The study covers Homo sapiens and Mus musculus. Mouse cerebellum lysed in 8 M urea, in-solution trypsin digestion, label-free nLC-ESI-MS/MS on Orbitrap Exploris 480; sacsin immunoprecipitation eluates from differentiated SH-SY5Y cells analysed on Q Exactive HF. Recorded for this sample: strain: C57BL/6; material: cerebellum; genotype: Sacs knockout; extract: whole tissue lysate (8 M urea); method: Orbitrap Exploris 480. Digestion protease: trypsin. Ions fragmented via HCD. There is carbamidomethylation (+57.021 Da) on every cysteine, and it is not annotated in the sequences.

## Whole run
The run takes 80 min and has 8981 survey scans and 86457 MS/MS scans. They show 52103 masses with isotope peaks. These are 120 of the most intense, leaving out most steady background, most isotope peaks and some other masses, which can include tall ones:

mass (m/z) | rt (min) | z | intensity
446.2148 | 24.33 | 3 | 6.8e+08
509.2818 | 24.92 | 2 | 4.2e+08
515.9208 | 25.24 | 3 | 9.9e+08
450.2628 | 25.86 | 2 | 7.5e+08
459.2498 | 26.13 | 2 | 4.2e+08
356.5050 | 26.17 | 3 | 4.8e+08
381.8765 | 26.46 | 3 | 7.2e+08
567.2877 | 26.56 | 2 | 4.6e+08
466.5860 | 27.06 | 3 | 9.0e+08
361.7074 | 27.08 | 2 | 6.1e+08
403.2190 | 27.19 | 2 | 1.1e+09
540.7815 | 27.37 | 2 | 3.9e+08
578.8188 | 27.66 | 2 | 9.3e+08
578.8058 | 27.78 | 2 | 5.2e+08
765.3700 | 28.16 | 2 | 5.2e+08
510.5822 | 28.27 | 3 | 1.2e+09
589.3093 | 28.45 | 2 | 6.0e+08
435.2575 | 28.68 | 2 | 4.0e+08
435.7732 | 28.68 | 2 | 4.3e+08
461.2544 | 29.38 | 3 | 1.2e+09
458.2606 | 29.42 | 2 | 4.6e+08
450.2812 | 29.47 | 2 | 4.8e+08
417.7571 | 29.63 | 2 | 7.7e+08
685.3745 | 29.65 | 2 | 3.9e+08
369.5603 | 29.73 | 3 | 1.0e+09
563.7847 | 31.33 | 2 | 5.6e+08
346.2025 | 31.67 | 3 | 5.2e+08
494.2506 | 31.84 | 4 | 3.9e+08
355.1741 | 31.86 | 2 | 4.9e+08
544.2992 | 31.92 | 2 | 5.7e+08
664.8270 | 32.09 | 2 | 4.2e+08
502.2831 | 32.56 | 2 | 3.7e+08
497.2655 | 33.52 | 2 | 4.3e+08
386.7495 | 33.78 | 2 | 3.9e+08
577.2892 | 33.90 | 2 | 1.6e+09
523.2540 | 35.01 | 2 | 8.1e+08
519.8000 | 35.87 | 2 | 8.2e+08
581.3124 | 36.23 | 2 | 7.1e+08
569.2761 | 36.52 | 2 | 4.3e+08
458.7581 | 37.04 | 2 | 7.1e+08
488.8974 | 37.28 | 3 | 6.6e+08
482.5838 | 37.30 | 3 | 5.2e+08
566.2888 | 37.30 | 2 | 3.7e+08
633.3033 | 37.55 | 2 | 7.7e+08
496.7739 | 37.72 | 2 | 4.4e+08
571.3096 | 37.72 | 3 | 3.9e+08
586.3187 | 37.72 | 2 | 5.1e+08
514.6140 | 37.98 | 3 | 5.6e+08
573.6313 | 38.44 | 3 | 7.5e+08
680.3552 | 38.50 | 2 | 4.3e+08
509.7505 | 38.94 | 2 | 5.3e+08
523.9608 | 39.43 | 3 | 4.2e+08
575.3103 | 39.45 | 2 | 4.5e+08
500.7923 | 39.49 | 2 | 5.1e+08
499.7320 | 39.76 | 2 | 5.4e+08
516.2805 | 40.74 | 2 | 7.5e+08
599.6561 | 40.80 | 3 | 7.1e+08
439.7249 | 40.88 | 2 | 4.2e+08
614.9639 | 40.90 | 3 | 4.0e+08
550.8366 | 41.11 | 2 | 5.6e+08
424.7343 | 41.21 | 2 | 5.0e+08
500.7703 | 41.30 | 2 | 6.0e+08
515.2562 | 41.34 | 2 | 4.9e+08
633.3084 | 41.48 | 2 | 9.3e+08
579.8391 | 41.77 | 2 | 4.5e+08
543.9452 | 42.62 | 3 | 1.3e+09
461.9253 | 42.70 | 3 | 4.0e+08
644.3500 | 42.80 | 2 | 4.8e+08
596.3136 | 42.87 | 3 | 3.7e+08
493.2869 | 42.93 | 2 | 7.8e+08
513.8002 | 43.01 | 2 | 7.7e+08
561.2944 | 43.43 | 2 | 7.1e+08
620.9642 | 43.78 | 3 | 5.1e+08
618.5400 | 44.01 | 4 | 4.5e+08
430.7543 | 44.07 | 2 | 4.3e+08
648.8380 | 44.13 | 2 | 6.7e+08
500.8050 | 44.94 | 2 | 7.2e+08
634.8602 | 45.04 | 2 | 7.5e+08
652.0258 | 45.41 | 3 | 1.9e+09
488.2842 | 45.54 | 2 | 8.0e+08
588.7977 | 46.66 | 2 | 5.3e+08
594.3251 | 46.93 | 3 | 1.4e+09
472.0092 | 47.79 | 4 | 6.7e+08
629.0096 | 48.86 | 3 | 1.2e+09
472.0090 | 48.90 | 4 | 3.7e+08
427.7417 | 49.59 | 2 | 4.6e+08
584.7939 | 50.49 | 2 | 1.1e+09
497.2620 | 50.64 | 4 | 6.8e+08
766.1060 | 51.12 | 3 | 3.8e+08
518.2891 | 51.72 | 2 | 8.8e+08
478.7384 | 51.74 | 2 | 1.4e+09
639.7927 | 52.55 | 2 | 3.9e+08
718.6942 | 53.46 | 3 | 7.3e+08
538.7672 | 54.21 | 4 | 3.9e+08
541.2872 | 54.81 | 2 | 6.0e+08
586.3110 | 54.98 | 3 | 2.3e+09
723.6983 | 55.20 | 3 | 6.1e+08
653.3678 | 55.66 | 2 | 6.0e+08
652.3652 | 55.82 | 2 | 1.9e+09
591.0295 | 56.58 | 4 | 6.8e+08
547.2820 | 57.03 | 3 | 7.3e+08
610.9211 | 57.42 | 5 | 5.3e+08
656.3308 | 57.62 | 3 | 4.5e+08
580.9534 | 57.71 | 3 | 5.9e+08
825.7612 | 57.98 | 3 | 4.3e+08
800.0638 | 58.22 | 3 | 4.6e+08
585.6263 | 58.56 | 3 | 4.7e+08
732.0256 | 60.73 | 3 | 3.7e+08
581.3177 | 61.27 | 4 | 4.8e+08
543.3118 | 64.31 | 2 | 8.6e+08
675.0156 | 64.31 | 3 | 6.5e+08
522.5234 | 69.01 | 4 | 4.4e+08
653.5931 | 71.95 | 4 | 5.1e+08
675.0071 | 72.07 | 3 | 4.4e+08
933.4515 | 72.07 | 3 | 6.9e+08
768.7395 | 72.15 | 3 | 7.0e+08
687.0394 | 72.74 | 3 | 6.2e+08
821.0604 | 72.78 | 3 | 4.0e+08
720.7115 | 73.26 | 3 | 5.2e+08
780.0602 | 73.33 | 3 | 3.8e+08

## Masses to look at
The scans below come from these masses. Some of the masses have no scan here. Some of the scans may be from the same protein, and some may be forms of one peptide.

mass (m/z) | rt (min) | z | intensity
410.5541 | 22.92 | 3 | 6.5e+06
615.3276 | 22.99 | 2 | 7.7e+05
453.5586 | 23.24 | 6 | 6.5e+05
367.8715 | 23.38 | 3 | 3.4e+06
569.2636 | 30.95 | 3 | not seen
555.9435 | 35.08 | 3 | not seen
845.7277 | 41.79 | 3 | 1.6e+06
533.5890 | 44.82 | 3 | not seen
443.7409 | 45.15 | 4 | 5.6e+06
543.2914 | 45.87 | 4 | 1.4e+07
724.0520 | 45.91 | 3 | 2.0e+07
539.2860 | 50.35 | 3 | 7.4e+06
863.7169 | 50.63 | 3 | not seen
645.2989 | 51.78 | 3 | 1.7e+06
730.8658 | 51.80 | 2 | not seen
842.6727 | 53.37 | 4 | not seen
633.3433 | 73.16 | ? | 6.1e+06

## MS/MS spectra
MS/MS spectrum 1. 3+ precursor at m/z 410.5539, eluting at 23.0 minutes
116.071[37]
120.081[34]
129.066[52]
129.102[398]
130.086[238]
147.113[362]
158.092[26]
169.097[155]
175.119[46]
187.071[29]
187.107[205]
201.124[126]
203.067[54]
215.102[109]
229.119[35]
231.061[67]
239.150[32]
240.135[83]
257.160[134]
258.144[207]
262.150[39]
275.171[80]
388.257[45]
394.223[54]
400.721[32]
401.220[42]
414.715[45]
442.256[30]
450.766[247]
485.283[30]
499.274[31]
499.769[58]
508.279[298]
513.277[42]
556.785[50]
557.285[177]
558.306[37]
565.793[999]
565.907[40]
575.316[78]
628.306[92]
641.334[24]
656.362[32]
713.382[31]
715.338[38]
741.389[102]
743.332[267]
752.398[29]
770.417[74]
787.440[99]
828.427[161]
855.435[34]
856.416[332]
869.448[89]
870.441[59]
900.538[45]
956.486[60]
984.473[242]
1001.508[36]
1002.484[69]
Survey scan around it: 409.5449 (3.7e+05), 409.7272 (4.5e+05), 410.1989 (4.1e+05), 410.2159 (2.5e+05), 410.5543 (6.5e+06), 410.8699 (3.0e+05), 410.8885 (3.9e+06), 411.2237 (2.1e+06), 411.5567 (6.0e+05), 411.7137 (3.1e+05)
Annotated peaks:
129.102,y1-H2O
130.086,y1-NH3
147.113,y1
187.107,a2
201.124,internal DL-CO
203.067,internal DD-CO
215.102,b2
229.119,internal DL
231.061,internal DD
257.160,y2-H2O
258.144,y2-NH3
275.171,y2
388.257,y3
394.223,y6²⁺
442.256,y7-NH3²⁺
450.766,y7²⁺
499.274,y8-H2O²⁺
499.769,y8-NH3²⁺
508.279,y8²⁺
513.277,internal LNRE
556.785,y9-H2O²⁺
557.285,y9-NH3²⁺
565.793,y9²⁺
770.417,y6-NH3
787.440,y6
Putative peptide: VDDLNREIQK
Confidence in the match: 0.99
Close rivals: none
Source protein: Formin-binding protein 1 (Fnbp1, Q80TY0)

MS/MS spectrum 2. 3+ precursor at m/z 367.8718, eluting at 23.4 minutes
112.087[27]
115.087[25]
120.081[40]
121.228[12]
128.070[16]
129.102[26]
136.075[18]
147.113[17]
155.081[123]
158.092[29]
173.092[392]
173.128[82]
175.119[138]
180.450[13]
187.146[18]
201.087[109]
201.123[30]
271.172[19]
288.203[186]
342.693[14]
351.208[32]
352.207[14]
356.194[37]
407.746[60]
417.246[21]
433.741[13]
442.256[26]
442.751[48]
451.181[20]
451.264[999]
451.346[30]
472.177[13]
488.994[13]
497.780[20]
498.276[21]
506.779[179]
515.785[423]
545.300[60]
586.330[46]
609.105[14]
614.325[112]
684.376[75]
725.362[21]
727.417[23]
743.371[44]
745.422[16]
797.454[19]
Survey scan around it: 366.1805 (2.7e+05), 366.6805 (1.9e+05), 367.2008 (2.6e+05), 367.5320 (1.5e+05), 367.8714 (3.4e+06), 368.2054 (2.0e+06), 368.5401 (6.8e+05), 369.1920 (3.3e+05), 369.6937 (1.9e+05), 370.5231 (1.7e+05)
Annotated peaks:
112.087,imm(R-NH3)
158.092,y1-NH3
173.092,a2
173.128,internal SL-CO
175.119,y1
201.087,b2
201.123,internal SL
288.203,y2
342.693,y5-NH3²⁺
351.208,y5²⁺
407.746,y6²⁺
417.246,y3
442.256,y7-H2O²⁺
442.751,y7-NH3²⁺
451.264,y7²⁺
506.779,y8-H2O²⁺
515.785,y8²⁺
545.300,y4
684.376,y5-NH3
Putative peptide: AESLRQELR
Confidence in the match: 0.99
Close rivals: none
Source protein: Serine/threonine-protein kinase MRCK alpha (Cdc42bpa, Q3UU96)

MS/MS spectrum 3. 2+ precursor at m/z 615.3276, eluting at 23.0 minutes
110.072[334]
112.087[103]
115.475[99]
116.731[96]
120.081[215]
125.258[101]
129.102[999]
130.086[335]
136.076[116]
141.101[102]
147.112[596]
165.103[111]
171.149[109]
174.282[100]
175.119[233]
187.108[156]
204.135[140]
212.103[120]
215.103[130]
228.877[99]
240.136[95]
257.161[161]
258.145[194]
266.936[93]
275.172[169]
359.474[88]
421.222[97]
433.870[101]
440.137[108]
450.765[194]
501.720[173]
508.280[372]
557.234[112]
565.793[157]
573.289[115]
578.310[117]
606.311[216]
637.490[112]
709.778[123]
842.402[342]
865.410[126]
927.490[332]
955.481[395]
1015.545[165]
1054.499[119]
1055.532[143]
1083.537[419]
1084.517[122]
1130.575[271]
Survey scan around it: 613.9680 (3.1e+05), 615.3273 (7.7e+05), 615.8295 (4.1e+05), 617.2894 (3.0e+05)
Same neutral mass as scan 1, in a different charge state and at about the same time. Shared peaks include that scan's b2, y1, y2, y7²⁺, y8²⁺ and y9²⁺.
Annotated peaks:
112.087,imm(R-NH3)
129.102,y1-H2O
130.086,y1-NH3
147.112,y1
187.108,a2
215.103,b2
257.161,y2-H2O
258.145,y2-NH3
275.172,y2
450.765,y7²⁺
508.280,y8²⁺
565.793,y9²⁺
842.402,b7
927.490,a8
955.481,b8
1015.545,y8
1083.537,b9
1130.575,y9
Putative peptide: VDDLNREIQK
Confidence in the match: 0.99
Close rivals: none
Source protein: Formin-binding protein 1 (Fnbp1, Q80TY0)

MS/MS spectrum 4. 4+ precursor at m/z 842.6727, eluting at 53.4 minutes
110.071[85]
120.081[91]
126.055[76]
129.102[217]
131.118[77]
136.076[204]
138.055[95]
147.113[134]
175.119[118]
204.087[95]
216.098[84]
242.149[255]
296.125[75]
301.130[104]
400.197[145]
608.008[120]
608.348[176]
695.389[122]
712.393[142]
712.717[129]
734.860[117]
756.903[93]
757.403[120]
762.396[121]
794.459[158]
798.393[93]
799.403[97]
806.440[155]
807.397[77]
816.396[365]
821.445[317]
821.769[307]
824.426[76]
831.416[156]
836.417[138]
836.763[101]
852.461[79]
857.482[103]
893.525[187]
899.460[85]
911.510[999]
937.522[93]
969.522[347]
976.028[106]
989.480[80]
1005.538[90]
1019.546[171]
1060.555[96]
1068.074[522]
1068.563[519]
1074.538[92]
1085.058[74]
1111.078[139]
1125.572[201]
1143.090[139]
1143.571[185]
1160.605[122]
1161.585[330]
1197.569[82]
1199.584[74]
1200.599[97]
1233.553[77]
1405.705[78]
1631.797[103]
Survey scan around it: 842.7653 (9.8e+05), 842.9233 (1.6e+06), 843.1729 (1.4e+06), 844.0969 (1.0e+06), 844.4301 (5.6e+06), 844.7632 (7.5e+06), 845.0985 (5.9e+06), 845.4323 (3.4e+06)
Annotated peaks:
136.076,imm(Y)
175.119,y1
242.149,b2
400.197,y3-NH3
608.008,y15³⁺
712.393,y18³⁺
756.903,y12²⁺
757.403,y12²⁺ M+1
806.440,y13²⁺
836.763,y21³⁺
852.461,y7
899.460,y23³⁺
911.510,y15²⁺
976.028,y16²⁺
989.480,b9
1019.546,y17²⁺
1068.074,y18²⁺
1125.572,y19²⁺
1233.553,b11
Putative peptide: LQETLSSTEEDPSEPLVQNYRVPQPLNQR
Confidence in the match: 0.90
Close rivals: none
Source protein: Carbonic anhydrase 14 (Ca14, Q9WVT6)

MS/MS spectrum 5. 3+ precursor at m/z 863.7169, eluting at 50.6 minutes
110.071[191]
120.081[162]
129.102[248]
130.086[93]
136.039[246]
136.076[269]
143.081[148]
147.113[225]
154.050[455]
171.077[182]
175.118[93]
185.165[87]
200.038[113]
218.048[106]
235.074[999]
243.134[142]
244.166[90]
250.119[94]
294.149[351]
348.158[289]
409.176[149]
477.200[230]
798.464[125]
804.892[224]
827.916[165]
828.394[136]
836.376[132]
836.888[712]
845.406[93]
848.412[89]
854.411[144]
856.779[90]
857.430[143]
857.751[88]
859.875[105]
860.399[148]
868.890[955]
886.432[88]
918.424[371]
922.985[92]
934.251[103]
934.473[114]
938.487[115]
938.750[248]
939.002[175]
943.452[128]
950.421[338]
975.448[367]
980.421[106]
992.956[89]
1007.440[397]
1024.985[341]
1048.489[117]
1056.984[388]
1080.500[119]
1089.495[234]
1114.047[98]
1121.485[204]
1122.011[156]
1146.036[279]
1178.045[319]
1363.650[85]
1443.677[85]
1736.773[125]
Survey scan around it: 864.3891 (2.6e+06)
Annotated peaks:
129.102,y1-H2O
130.086,y1-NH3
136.076,imm(Y)
147.113,y1
171.077,b2-CH4SO
235.074,b2
348.158,b3
477.200,b4
859.875,y14-H2O²⁺
868.890,y14²⁺
886.432,b8-CH4SO
950.421,b8
1007.440,y16²⁺
1056.984,y17²⁺
1121.485,y18²⁺
1178.045,y19²⁺
1736.773,y14
Putative peptide: SM(+15.99)LEVNYPMENGIVRNW(+31.99)DDMK
Confidence in the match: 0.15
Close rivals: SM(+15.99)LEVNYPM(+31.99)ENGIVRNWDDMK [0.10]; SM(+15.99)LEVNYPMENGIVRNWDDM(+31.99)K [0.05]
Positional isomers that this scan does not fully resolve.
Source protein: Actin-related protein 2 (Actr2, P61161), if the peptide is right

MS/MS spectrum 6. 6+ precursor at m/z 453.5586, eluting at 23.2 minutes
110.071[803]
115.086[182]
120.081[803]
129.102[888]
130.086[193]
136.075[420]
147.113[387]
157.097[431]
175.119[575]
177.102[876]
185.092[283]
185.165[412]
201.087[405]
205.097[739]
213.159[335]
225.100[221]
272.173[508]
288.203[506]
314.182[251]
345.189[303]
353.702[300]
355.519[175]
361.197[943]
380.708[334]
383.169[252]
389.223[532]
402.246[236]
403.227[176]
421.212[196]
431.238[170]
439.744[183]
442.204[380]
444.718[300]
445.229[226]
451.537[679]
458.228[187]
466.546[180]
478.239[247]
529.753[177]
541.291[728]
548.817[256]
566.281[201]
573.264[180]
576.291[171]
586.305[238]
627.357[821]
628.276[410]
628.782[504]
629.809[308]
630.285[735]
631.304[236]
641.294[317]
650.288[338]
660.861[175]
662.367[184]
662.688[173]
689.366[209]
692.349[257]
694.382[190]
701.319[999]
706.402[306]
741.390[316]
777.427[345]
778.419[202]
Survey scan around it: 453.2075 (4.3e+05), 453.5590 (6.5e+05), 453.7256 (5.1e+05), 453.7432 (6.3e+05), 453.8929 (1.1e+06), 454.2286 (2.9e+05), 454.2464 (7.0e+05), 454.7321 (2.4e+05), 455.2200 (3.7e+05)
Annotated peaks:
110.071,imm(H)
175.119,y1
225.100,b2
288.203,y2
314.182,y5²⁺
361.197,y9³⁺
383.169,b4
402.246,y3
478.239,b5-H2O
541.291,y9²⁺
627.357,y5
650.288,b12²⁺
660.861,y12²⁺
Putative peptide: SHASLPSDHHETPPAAPDKNPQNIR
Confidence in the match: 0.90
Close rivals: none
Source protein: Neural cell adhesion molecule L1-like protein (Chl1, P70232)

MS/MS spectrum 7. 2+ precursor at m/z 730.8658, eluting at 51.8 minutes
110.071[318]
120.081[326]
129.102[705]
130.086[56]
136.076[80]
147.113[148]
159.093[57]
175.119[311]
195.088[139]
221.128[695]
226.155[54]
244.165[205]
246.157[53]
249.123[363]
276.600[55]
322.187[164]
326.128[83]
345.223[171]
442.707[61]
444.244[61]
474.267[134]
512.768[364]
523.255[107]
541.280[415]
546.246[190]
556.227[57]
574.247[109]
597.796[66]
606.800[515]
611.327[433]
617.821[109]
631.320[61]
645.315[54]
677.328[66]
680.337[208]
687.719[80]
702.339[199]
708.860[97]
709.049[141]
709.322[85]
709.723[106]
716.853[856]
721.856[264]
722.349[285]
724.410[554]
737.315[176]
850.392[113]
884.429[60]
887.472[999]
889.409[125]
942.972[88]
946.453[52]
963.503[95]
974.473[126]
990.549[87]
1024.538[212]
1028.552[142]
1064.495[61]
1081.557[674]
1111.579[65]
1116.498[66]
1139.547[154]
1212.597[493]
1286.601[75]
Annotated peaks:
110.071,imm(H)
120.081,imm(F)
136.076,imm(Y)
175.119,y1
195.088,internal GH
221.128,a2
246.157,y2
249.123,b2
326.128,internal MGH
345.223,y3
444.244,y7²⁺
474.267,y4
512.768,y8²⁺
541.280,y9²⁺
546.246,a5
556.227,b5-H2O
574.247,b5
597.796,y10-H2O²⁺
606.800,y10²⁺
611.327,y5
680.337,y11²⁺
721.856,precursor-H2O²⁺
722.349,precursor-NH3²⁺
724.410,y6
737.315,b6
850.392,b7
887.472,y7
1024.538,y8
1081.557,y9
1116.498,b9
1212.597,y10
1286.601,b11
Putative peptide: TFMGHYLHEVAR
Confidence in the match: 0.90
Close rivals: none
Source protein: Albumin (Alb, P07724)

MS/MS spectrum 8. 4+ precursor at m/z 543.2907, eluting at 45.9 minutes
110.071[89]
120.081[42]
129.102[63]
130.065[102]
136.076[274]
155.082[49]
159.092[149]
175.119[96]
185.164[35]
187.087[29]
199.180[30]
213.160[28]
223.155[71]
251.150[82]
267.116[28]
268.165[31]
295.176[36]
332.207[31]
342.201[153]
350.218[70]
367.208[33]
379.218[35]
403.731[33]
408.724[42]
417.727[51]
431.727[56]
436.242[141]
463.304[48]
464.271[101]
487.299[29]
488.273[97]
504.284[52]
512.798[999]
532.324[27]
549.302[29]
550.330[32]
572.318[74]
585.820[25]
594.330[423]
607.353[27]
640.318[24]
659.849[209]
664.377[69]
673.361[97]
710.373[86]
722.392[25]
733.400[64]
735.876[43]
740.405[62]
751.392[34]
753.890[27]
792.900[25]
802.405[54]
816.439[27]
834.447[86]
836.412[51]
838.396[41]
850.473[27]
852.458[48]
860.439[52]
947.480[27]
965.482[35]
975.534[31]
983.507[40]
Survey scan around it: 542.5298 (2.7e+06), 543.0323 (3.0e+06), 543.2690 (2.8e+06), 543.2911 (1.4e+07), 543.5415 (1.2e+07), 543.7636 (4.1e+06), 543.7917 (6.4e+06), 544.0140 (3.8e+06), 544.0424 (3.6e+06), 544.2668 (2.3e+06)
Annotated peaks:
110.071,imm(H)
136.076,imm(Y)
155.082,internal PG
175.119,y1
185.164,internal IV-CO
213.160,internal IV
223.155,a2
251.150,b2
268.165,internal PGL
295.176,b6-H2O²⁺
332.207,b3-H2O
342.201,y9³⁺
350.218,b3
379.218,y6²⁺
417.727,b9-H2O²⁺
463.304,b4
464.271,y8²⁺
504.284,y9-NH3²⁺
512.798,y9²⁺
532.324,b5-H2O
550.330,b5
585.820,y10-NH3²⁺
594.330,y10²⁺
607.353,b6
659.849,y11²⁺
664.377,b7
710.373,y12²⁺
733.400,b8-H2O
740.405,y6-NH3
753.890,y13²⁺
802.405,y15-NH3²⁺
834.447,b9-H2O
852.458,b9
965.482,b10-H2O
Putative peptide: HIVLSGGSTMYPGLPSRLER
Confidence in the match: 0.99
Close rivals: none
Source protein: Actin-related protein 2 (Actr2, P61161)

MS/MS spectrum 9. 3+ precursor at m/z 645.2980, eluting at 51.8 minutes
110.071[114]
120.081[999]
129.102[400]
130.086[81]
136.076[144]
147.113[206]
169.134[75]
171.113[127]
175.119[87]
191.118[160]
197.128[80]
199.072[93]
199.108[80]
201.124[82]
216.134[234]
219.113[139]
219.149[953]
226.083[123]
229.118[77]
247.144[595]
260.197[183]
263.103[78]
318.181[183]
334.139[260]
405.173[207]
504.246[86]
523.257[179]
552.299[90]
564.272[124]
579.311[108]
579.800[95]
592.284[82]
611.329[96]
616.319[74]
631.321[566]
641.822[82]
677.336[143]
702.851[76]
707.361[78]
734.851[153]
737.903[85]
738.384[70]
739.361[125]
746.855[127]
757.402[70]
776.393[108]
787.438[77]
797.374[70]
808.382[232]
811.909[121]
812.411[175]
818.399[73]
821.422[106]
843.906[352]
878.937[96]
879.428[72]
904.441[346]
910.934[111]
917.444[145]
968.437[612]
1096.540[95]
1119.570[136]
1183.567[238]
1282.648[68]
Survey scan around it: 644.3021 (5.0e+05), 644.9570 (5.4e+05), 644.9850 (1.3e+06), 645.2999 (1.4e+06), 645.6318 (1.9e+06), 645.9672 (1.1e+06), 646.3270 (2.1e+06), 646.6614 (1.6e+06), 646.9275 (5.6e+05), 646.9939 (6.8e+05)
Annotated peaks:
110.071,imm(H)
120.081,imm(F)
136.076,imm(Y)
175.119,y1
226.083,b2-H2O
564.272,y14³⁺
611.329,y5
746.855,y12²⁺
797.374,y13²⁺
Putative peptide: ENPTTFM(+31.99)GHYLHEVAR
Confidence in the match: 0.40
Close rivals: none
Source protein: Albumin (Alb, P07724), if the peptide is right

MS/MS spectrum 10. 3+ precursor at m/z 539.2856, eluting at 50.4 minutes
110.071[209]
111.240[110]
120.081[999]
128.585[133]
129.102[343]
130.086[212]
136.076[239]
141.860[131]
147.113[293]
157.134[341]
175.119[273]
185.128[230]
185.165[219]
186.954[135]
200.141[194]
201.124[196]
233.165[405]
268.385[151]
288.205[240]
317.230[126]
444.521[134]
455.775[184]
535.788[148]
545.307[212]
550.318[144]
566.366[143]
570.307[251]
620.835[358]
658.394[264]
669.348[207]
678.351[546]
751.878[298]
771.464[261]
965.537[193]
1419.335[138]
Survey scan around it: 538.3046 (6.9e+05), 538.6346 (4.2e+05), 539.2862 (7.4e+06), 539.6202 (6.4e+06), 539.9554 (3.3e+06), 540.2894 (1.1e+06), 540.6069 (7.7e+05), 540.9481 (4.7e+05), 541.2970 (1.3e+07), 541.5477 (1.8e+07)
Annotated peaks:
110.071,imm(H)
120.081,imm(F)
175.119,y1
233.165,a2
288.205,y2
545.307,y4
570.307,y10²⁺
620.835,y11²⁺
658.394,y5
669.348,y12-H2O²⁺
678.351,y12²⁺
751.878,y13²⁺
771.464,y6
965.537,y8
Putative peptide: IFDTSSGHLIQELR
Confidence in the match: 0.99
Close rivals: none
Source protein: WD repeat domain phosphoinositide-interacting protein 3 (Wdr45b, Q9CR39)

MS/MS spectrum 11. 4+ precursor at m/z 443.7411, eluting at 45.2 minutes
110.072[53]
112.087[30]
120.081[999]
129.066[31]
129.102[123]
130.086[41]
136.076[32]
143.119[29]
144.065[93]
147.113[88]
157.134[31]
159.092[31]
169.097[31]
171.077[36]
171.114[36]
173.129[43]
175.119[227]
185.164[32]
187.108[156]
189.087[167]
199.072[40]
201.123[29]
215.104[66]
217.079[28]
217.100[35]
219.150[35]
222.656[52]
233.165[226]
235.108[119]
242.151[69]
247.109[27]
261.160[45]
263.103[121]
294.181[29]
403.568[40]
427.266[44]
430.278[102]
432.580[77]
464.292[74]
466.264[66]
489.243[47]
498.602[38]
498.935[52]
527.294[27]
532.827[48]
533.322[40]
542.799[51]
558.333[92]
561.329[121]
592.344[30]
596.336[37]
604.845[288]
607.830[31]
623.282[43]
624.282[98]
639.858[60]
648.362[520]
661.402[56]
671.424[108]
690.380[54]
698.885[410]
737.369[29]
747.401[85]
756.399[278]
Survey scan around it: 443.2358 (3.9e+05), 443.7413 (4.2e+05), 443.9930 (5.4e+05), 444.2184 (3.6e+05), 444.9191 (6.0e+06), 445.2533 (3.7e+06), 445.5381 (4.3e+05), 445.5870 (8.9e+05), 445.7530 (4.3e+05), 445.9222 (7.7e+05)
Against scan 10, the neutral mass is about 156.10 Da heavier. Shared peaks include that scan's y1. Moved by the same mass, divided by the ion's charge: scan 10's y10²⁺ to 648.362 (y11²⁺ here), y11²⁺ to 698.885 (y12²⁺ here), y12²⁺ to 756.399 (y13²⁺ here).
Annotated peaks:
110.072,imm(H)
112.087,imm(R-NH3)
120.081,imm(F)
171.077,internal TS-H2O
175.119,y1
189.087,internal TS
222.656,y3²⁺
233.165,a2
235.108,internal FD-CO
242.151,internal IQ
261.160,b2
263.103,internal FD
403.568,y10³⁺
432.580,y11³⁺
464.292,y7²⁺
466.264,y12³⁺
527.294,internal QELR
532.827,y8²⁺
561.329,y9²⁺
596.336,y10-NH3²⁺
604.845,y10²⁺
639.858,y11-NH3²⁺
648.362,y11²⁺
690.380,y12-NH3²⁺
698.885,y12²⁺
747.401,y13-H2O²⁺
756.399,y13²⁺
Putative peptide: IFDTSSGHLIQELRR
Confidence in the match: 0.99
Close rivals: none
Source protein: WD repeat domain phosphoinositide-interacting protein 3 (Wdr45b, Q9CR39)

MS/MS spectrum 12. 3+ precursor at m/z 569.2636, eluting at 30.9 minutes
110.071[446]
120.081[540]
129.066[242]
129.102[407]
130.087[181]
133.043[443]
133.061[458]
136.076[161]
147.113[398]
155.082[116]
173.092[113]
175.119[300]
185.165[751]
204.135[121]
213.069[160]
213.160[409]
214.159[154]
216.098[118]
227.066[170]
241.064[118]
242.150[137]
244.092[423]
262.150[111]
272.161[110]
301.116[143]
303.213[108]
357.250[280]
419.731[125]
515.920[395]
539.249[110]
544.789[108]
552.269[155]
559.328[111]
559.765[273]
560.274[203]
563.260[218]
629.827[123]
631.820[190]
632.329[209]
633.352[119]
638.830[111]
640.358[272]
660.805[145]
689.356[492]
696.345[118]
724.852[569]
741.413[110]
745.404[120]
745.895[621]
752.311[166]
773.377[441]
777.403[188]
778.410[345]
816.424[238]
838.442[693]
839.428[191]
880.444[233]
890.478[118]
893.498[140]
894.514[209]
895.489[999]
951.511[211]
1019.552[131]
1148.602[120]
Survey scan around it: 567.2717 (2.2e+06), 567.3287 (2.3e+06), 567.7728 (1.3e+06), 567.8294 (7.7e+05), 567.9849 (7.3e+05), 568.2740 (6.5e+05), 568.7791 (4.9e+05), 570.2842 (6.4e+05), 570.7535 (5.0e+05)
Annotated peaks:
110.071,imm(H)
120.081,imm(F)
129.102,y1-H2O
130.087,y1-NH3
133.043,a1
147.113,y1
303.213,y2
515.920,y13³⁺
544.789,y8²⁺
563.260,precursor-H2O³⁺
631.820,y10²⁺
696.345,y11²⁺
724.852,y12²⁺
773.377,y13²⁺
951.511,y7
Putative peptide: CPGESSHICDFIRK
Confidence in the match: 0.99
Close rivals: none
Source protein: Palmitoyl-protein thioesterase 1 (Ppt1, O88531)
Further peaks fit a co-eluting peptide: DQGPTAPDPLK, charge 2, m/z 569.79; its peaks: b2 244.092, b3 301.116, y3 357.250, y7 741.413, y9 895.489

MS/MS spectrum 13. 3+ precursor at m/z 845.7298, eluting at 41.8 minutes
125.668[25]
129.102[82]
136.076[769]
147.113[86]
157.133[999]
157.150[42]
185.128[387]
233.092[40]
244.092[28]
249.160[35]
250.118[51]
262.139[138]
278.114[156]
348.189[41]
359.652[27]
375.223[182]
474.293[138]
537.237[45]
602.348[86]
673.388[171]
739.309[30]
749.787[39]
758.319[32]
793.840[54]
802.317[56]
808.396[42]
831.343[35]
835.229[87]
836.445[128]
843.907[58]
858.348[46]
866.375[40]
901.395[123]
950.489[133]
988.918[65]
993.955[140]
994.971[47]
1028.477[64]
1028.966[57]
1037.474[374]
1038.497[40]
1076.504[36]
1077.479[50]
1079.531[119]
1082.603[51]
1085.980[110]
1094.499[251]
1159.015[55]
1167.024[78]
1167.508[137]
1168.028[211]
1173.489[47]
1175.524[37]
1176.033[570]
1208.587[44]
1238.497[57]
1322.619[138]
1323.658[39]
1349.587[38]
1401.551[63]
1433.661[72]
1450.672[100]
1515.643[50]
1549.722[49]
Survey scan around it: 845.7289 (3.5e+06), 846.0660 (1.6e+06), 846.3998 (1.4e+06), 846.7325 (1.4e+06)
Annotated peaks:
129.102,y1-H2O
136.076,imm(Y)
147.113,y1
157.133,a2
185.128,b2
244.092,internal QD
250.118,internal YN-CO
262.139,y2
278.114,internal YN
348.189,b3
375.223,y3
474.293,y4
602.348,y5
673.388,y6
836.445,y7
843.907,y14²⁺
950.489,y8
993.955,y17²⁺
1028.477,y18-H2O²⁺
1028.966,y18-NH3²⁺
1037.474,y18²⁺
1079.531,y9
1085.980,y19-NH3²⁺
1094.499,y19²⁺
1167.024,y20-H2O²⁺
1167.508,y20-NH3²⁺
1176.033,y20²⁺
1208.587,y10
1322.619,y11
1433.661,y12-NH3
1450.672,y12
1549.722,y13
Putative peptide: AIYNSGQDHVQNEENYAQVLDK
Confidence in the match: 0.99
Close rivals: none
Source protein: Arf-GAP with SH3 domain, ANK repeat and PH domain-containing protein 1 (Asap1, Q9QWY8)

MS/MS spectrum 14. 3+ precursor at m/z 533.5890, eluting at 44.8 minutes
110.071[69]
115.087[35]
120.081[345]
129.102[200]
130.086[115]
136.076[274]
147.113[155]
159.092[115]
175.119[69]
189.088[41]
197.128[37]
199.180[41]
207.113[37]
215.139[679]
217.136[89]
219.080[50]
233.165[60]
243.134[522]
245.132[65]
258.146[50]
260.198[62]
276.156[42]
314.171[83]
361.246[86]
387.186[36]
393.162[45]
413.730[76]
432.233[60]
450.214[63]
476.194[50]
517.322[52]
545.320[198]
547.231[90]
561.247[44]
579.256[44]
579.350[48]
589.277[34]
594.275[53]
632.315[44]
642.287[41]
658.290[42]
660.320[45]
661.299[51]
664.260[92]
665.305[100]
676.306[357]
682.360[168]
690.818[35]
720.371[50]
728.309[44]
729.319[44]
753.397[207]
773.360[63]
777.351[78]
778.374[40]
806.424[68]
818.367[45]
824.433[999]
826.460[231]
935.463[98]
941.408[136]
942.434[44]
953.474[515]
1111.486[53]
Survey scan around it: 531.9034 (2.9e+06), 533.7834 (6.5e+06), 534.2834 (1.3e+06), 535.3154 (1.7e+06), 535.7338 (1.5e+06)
Annotated peaks:
120.081,imm(F)
129.102,y1-H2O
130.086,y1-NH3
136.076,imm(Y)
147.113,y1
159.092,imm(W)
233.165,a2
547.231,y8-H2O²⁺
660.320,b10-H2O²⁺
661.299,y10-NH3²⁺
1111.486,y8
Putative peptide: FLQVNDDWRYDK
Confidence in the match: 0.60
Close rivals: EKSCRMSATQCLK [0.10]
Different peptides fit this precursor.
Source protein: Dol-P-Man:Man(7)GlcNAc(2)-PP-Dol alpha-1,6-mannosyltransferase (Alg12, Q8VDB2), if the peptide is right

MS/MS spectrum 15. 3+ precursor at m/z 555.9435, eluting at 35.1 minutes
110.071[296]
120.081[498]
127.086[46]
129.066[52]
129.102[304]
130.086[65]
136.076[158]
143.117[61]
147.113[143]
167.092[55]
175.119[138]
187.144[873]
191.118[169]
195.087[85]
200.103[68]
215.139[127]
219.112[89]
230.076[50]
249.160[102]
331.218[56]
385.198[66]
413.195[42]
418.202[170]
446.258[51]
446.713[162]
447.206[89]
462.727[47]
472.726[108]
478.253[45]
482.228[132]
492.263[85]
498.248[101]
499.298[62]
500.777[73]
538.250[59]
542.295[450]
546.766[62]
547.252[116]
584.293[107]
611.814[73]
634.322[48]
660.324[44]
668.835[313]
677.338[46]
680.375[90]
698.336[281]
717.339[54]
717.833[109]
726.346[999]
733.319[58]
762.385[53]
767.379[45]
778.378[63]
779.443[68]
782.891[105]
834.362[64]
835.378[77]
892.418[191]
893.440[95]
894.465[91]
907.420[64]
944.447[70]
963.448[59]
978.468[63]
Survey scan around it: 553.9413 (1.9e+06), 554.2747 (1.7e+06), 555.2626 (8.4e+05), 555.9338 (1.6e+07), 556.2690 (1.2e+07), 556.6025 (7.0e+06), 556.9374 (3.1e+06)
Annotated peaks:
136.076,imm(Y)
175.119,y1
187.144,a2
215.139,b2
331.218,y2
462.727,y7²⁺
498.248,y8²⁺
611.814,y10²⁺
660.324,y11-NH3²⁺
668.835,y11²⁺
677.338,y5-NH3
717.339,y12-H2O²⁺
717.833,y12-NH3²⁺
726.346,y12²⁺
782.891,y13²⁺
907.420,y7-NH3
978.468,y8-NH3
Putative peptide: TLDNNLATEAYERR
Confidence in the match: 0.99
Close rivals: none
Source protein: Serine/threonine-protein kinase MRCK alpha (Cdc42bpa, Q3UU96)

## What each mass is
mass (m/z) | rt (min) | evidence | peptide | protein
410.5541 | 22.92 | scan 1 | VDDLNREIQK | Fnbp1
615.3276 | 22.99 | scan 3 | VDDLNREIQK | Fnbp1
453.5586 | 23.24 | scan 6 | SHASLPSDHHETPPAAPDKNPQNIR | Chl1
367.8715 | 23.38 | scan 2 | AESLRQELR | Cdc42bpa
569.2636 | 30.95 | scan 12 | CPGESSHICDFIRK | Ppt1
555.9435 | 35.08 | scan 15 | TLDNNLATEAYERR | Cdc42bpa
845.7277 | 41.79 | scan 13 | AIYNSGQDHVQNEENYAQVLDK | Asap1
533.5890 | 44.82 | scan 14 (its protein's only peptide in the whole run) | FLQVNDDWRYDK (uncertain) | Alg12, if the peptide is right (rests on one peptide)
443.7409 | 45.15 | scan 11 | IFDTSSGHLIQELRR | Wdr45b
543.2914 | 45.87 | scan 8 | HIVLSGGSTMYPGLPSRLER | Actr2
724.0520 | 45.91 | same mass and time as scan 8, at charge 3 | HIVLSGGSTMYPGLPSRLER | Actr2
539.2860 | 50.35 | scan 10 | IFDTSSGHLIQELR | Wdr45b
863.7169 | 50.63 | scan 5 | SM(+15.99)LEVNYPMENGIVRNW(+31.99)DDMK (only a guess) | Actr2, if the peptide is right
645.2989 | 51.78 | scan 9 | ENPTTFM(+31.99)GHYLHEVAR (only a guess) | Alb, if the peptide is right
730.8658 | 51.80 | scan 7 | TFMGHYLHEVAR | Alb
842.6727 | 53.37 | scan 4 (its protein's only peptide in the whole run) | LQETLSSTEEDPSEPLVQNYRVPQPLNQR | Ca14 (rests on one peptide)
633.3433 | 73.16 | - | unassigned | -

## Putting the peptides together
- Scans 2 and 15: 2 peptides of Serine/threonine-protein kinase MRCK alpha (Cdc42bpa, Q3UU96). These scans cover residues 434-447 and 614-622 of its 1719 residues.
- Scans 10 and 11: 2 peptides of WD repeat domain phosphoinositide-interacting protein 3 (Wdr45b, Q9CR39). These scans cover residues 212-226 of its 344 residues.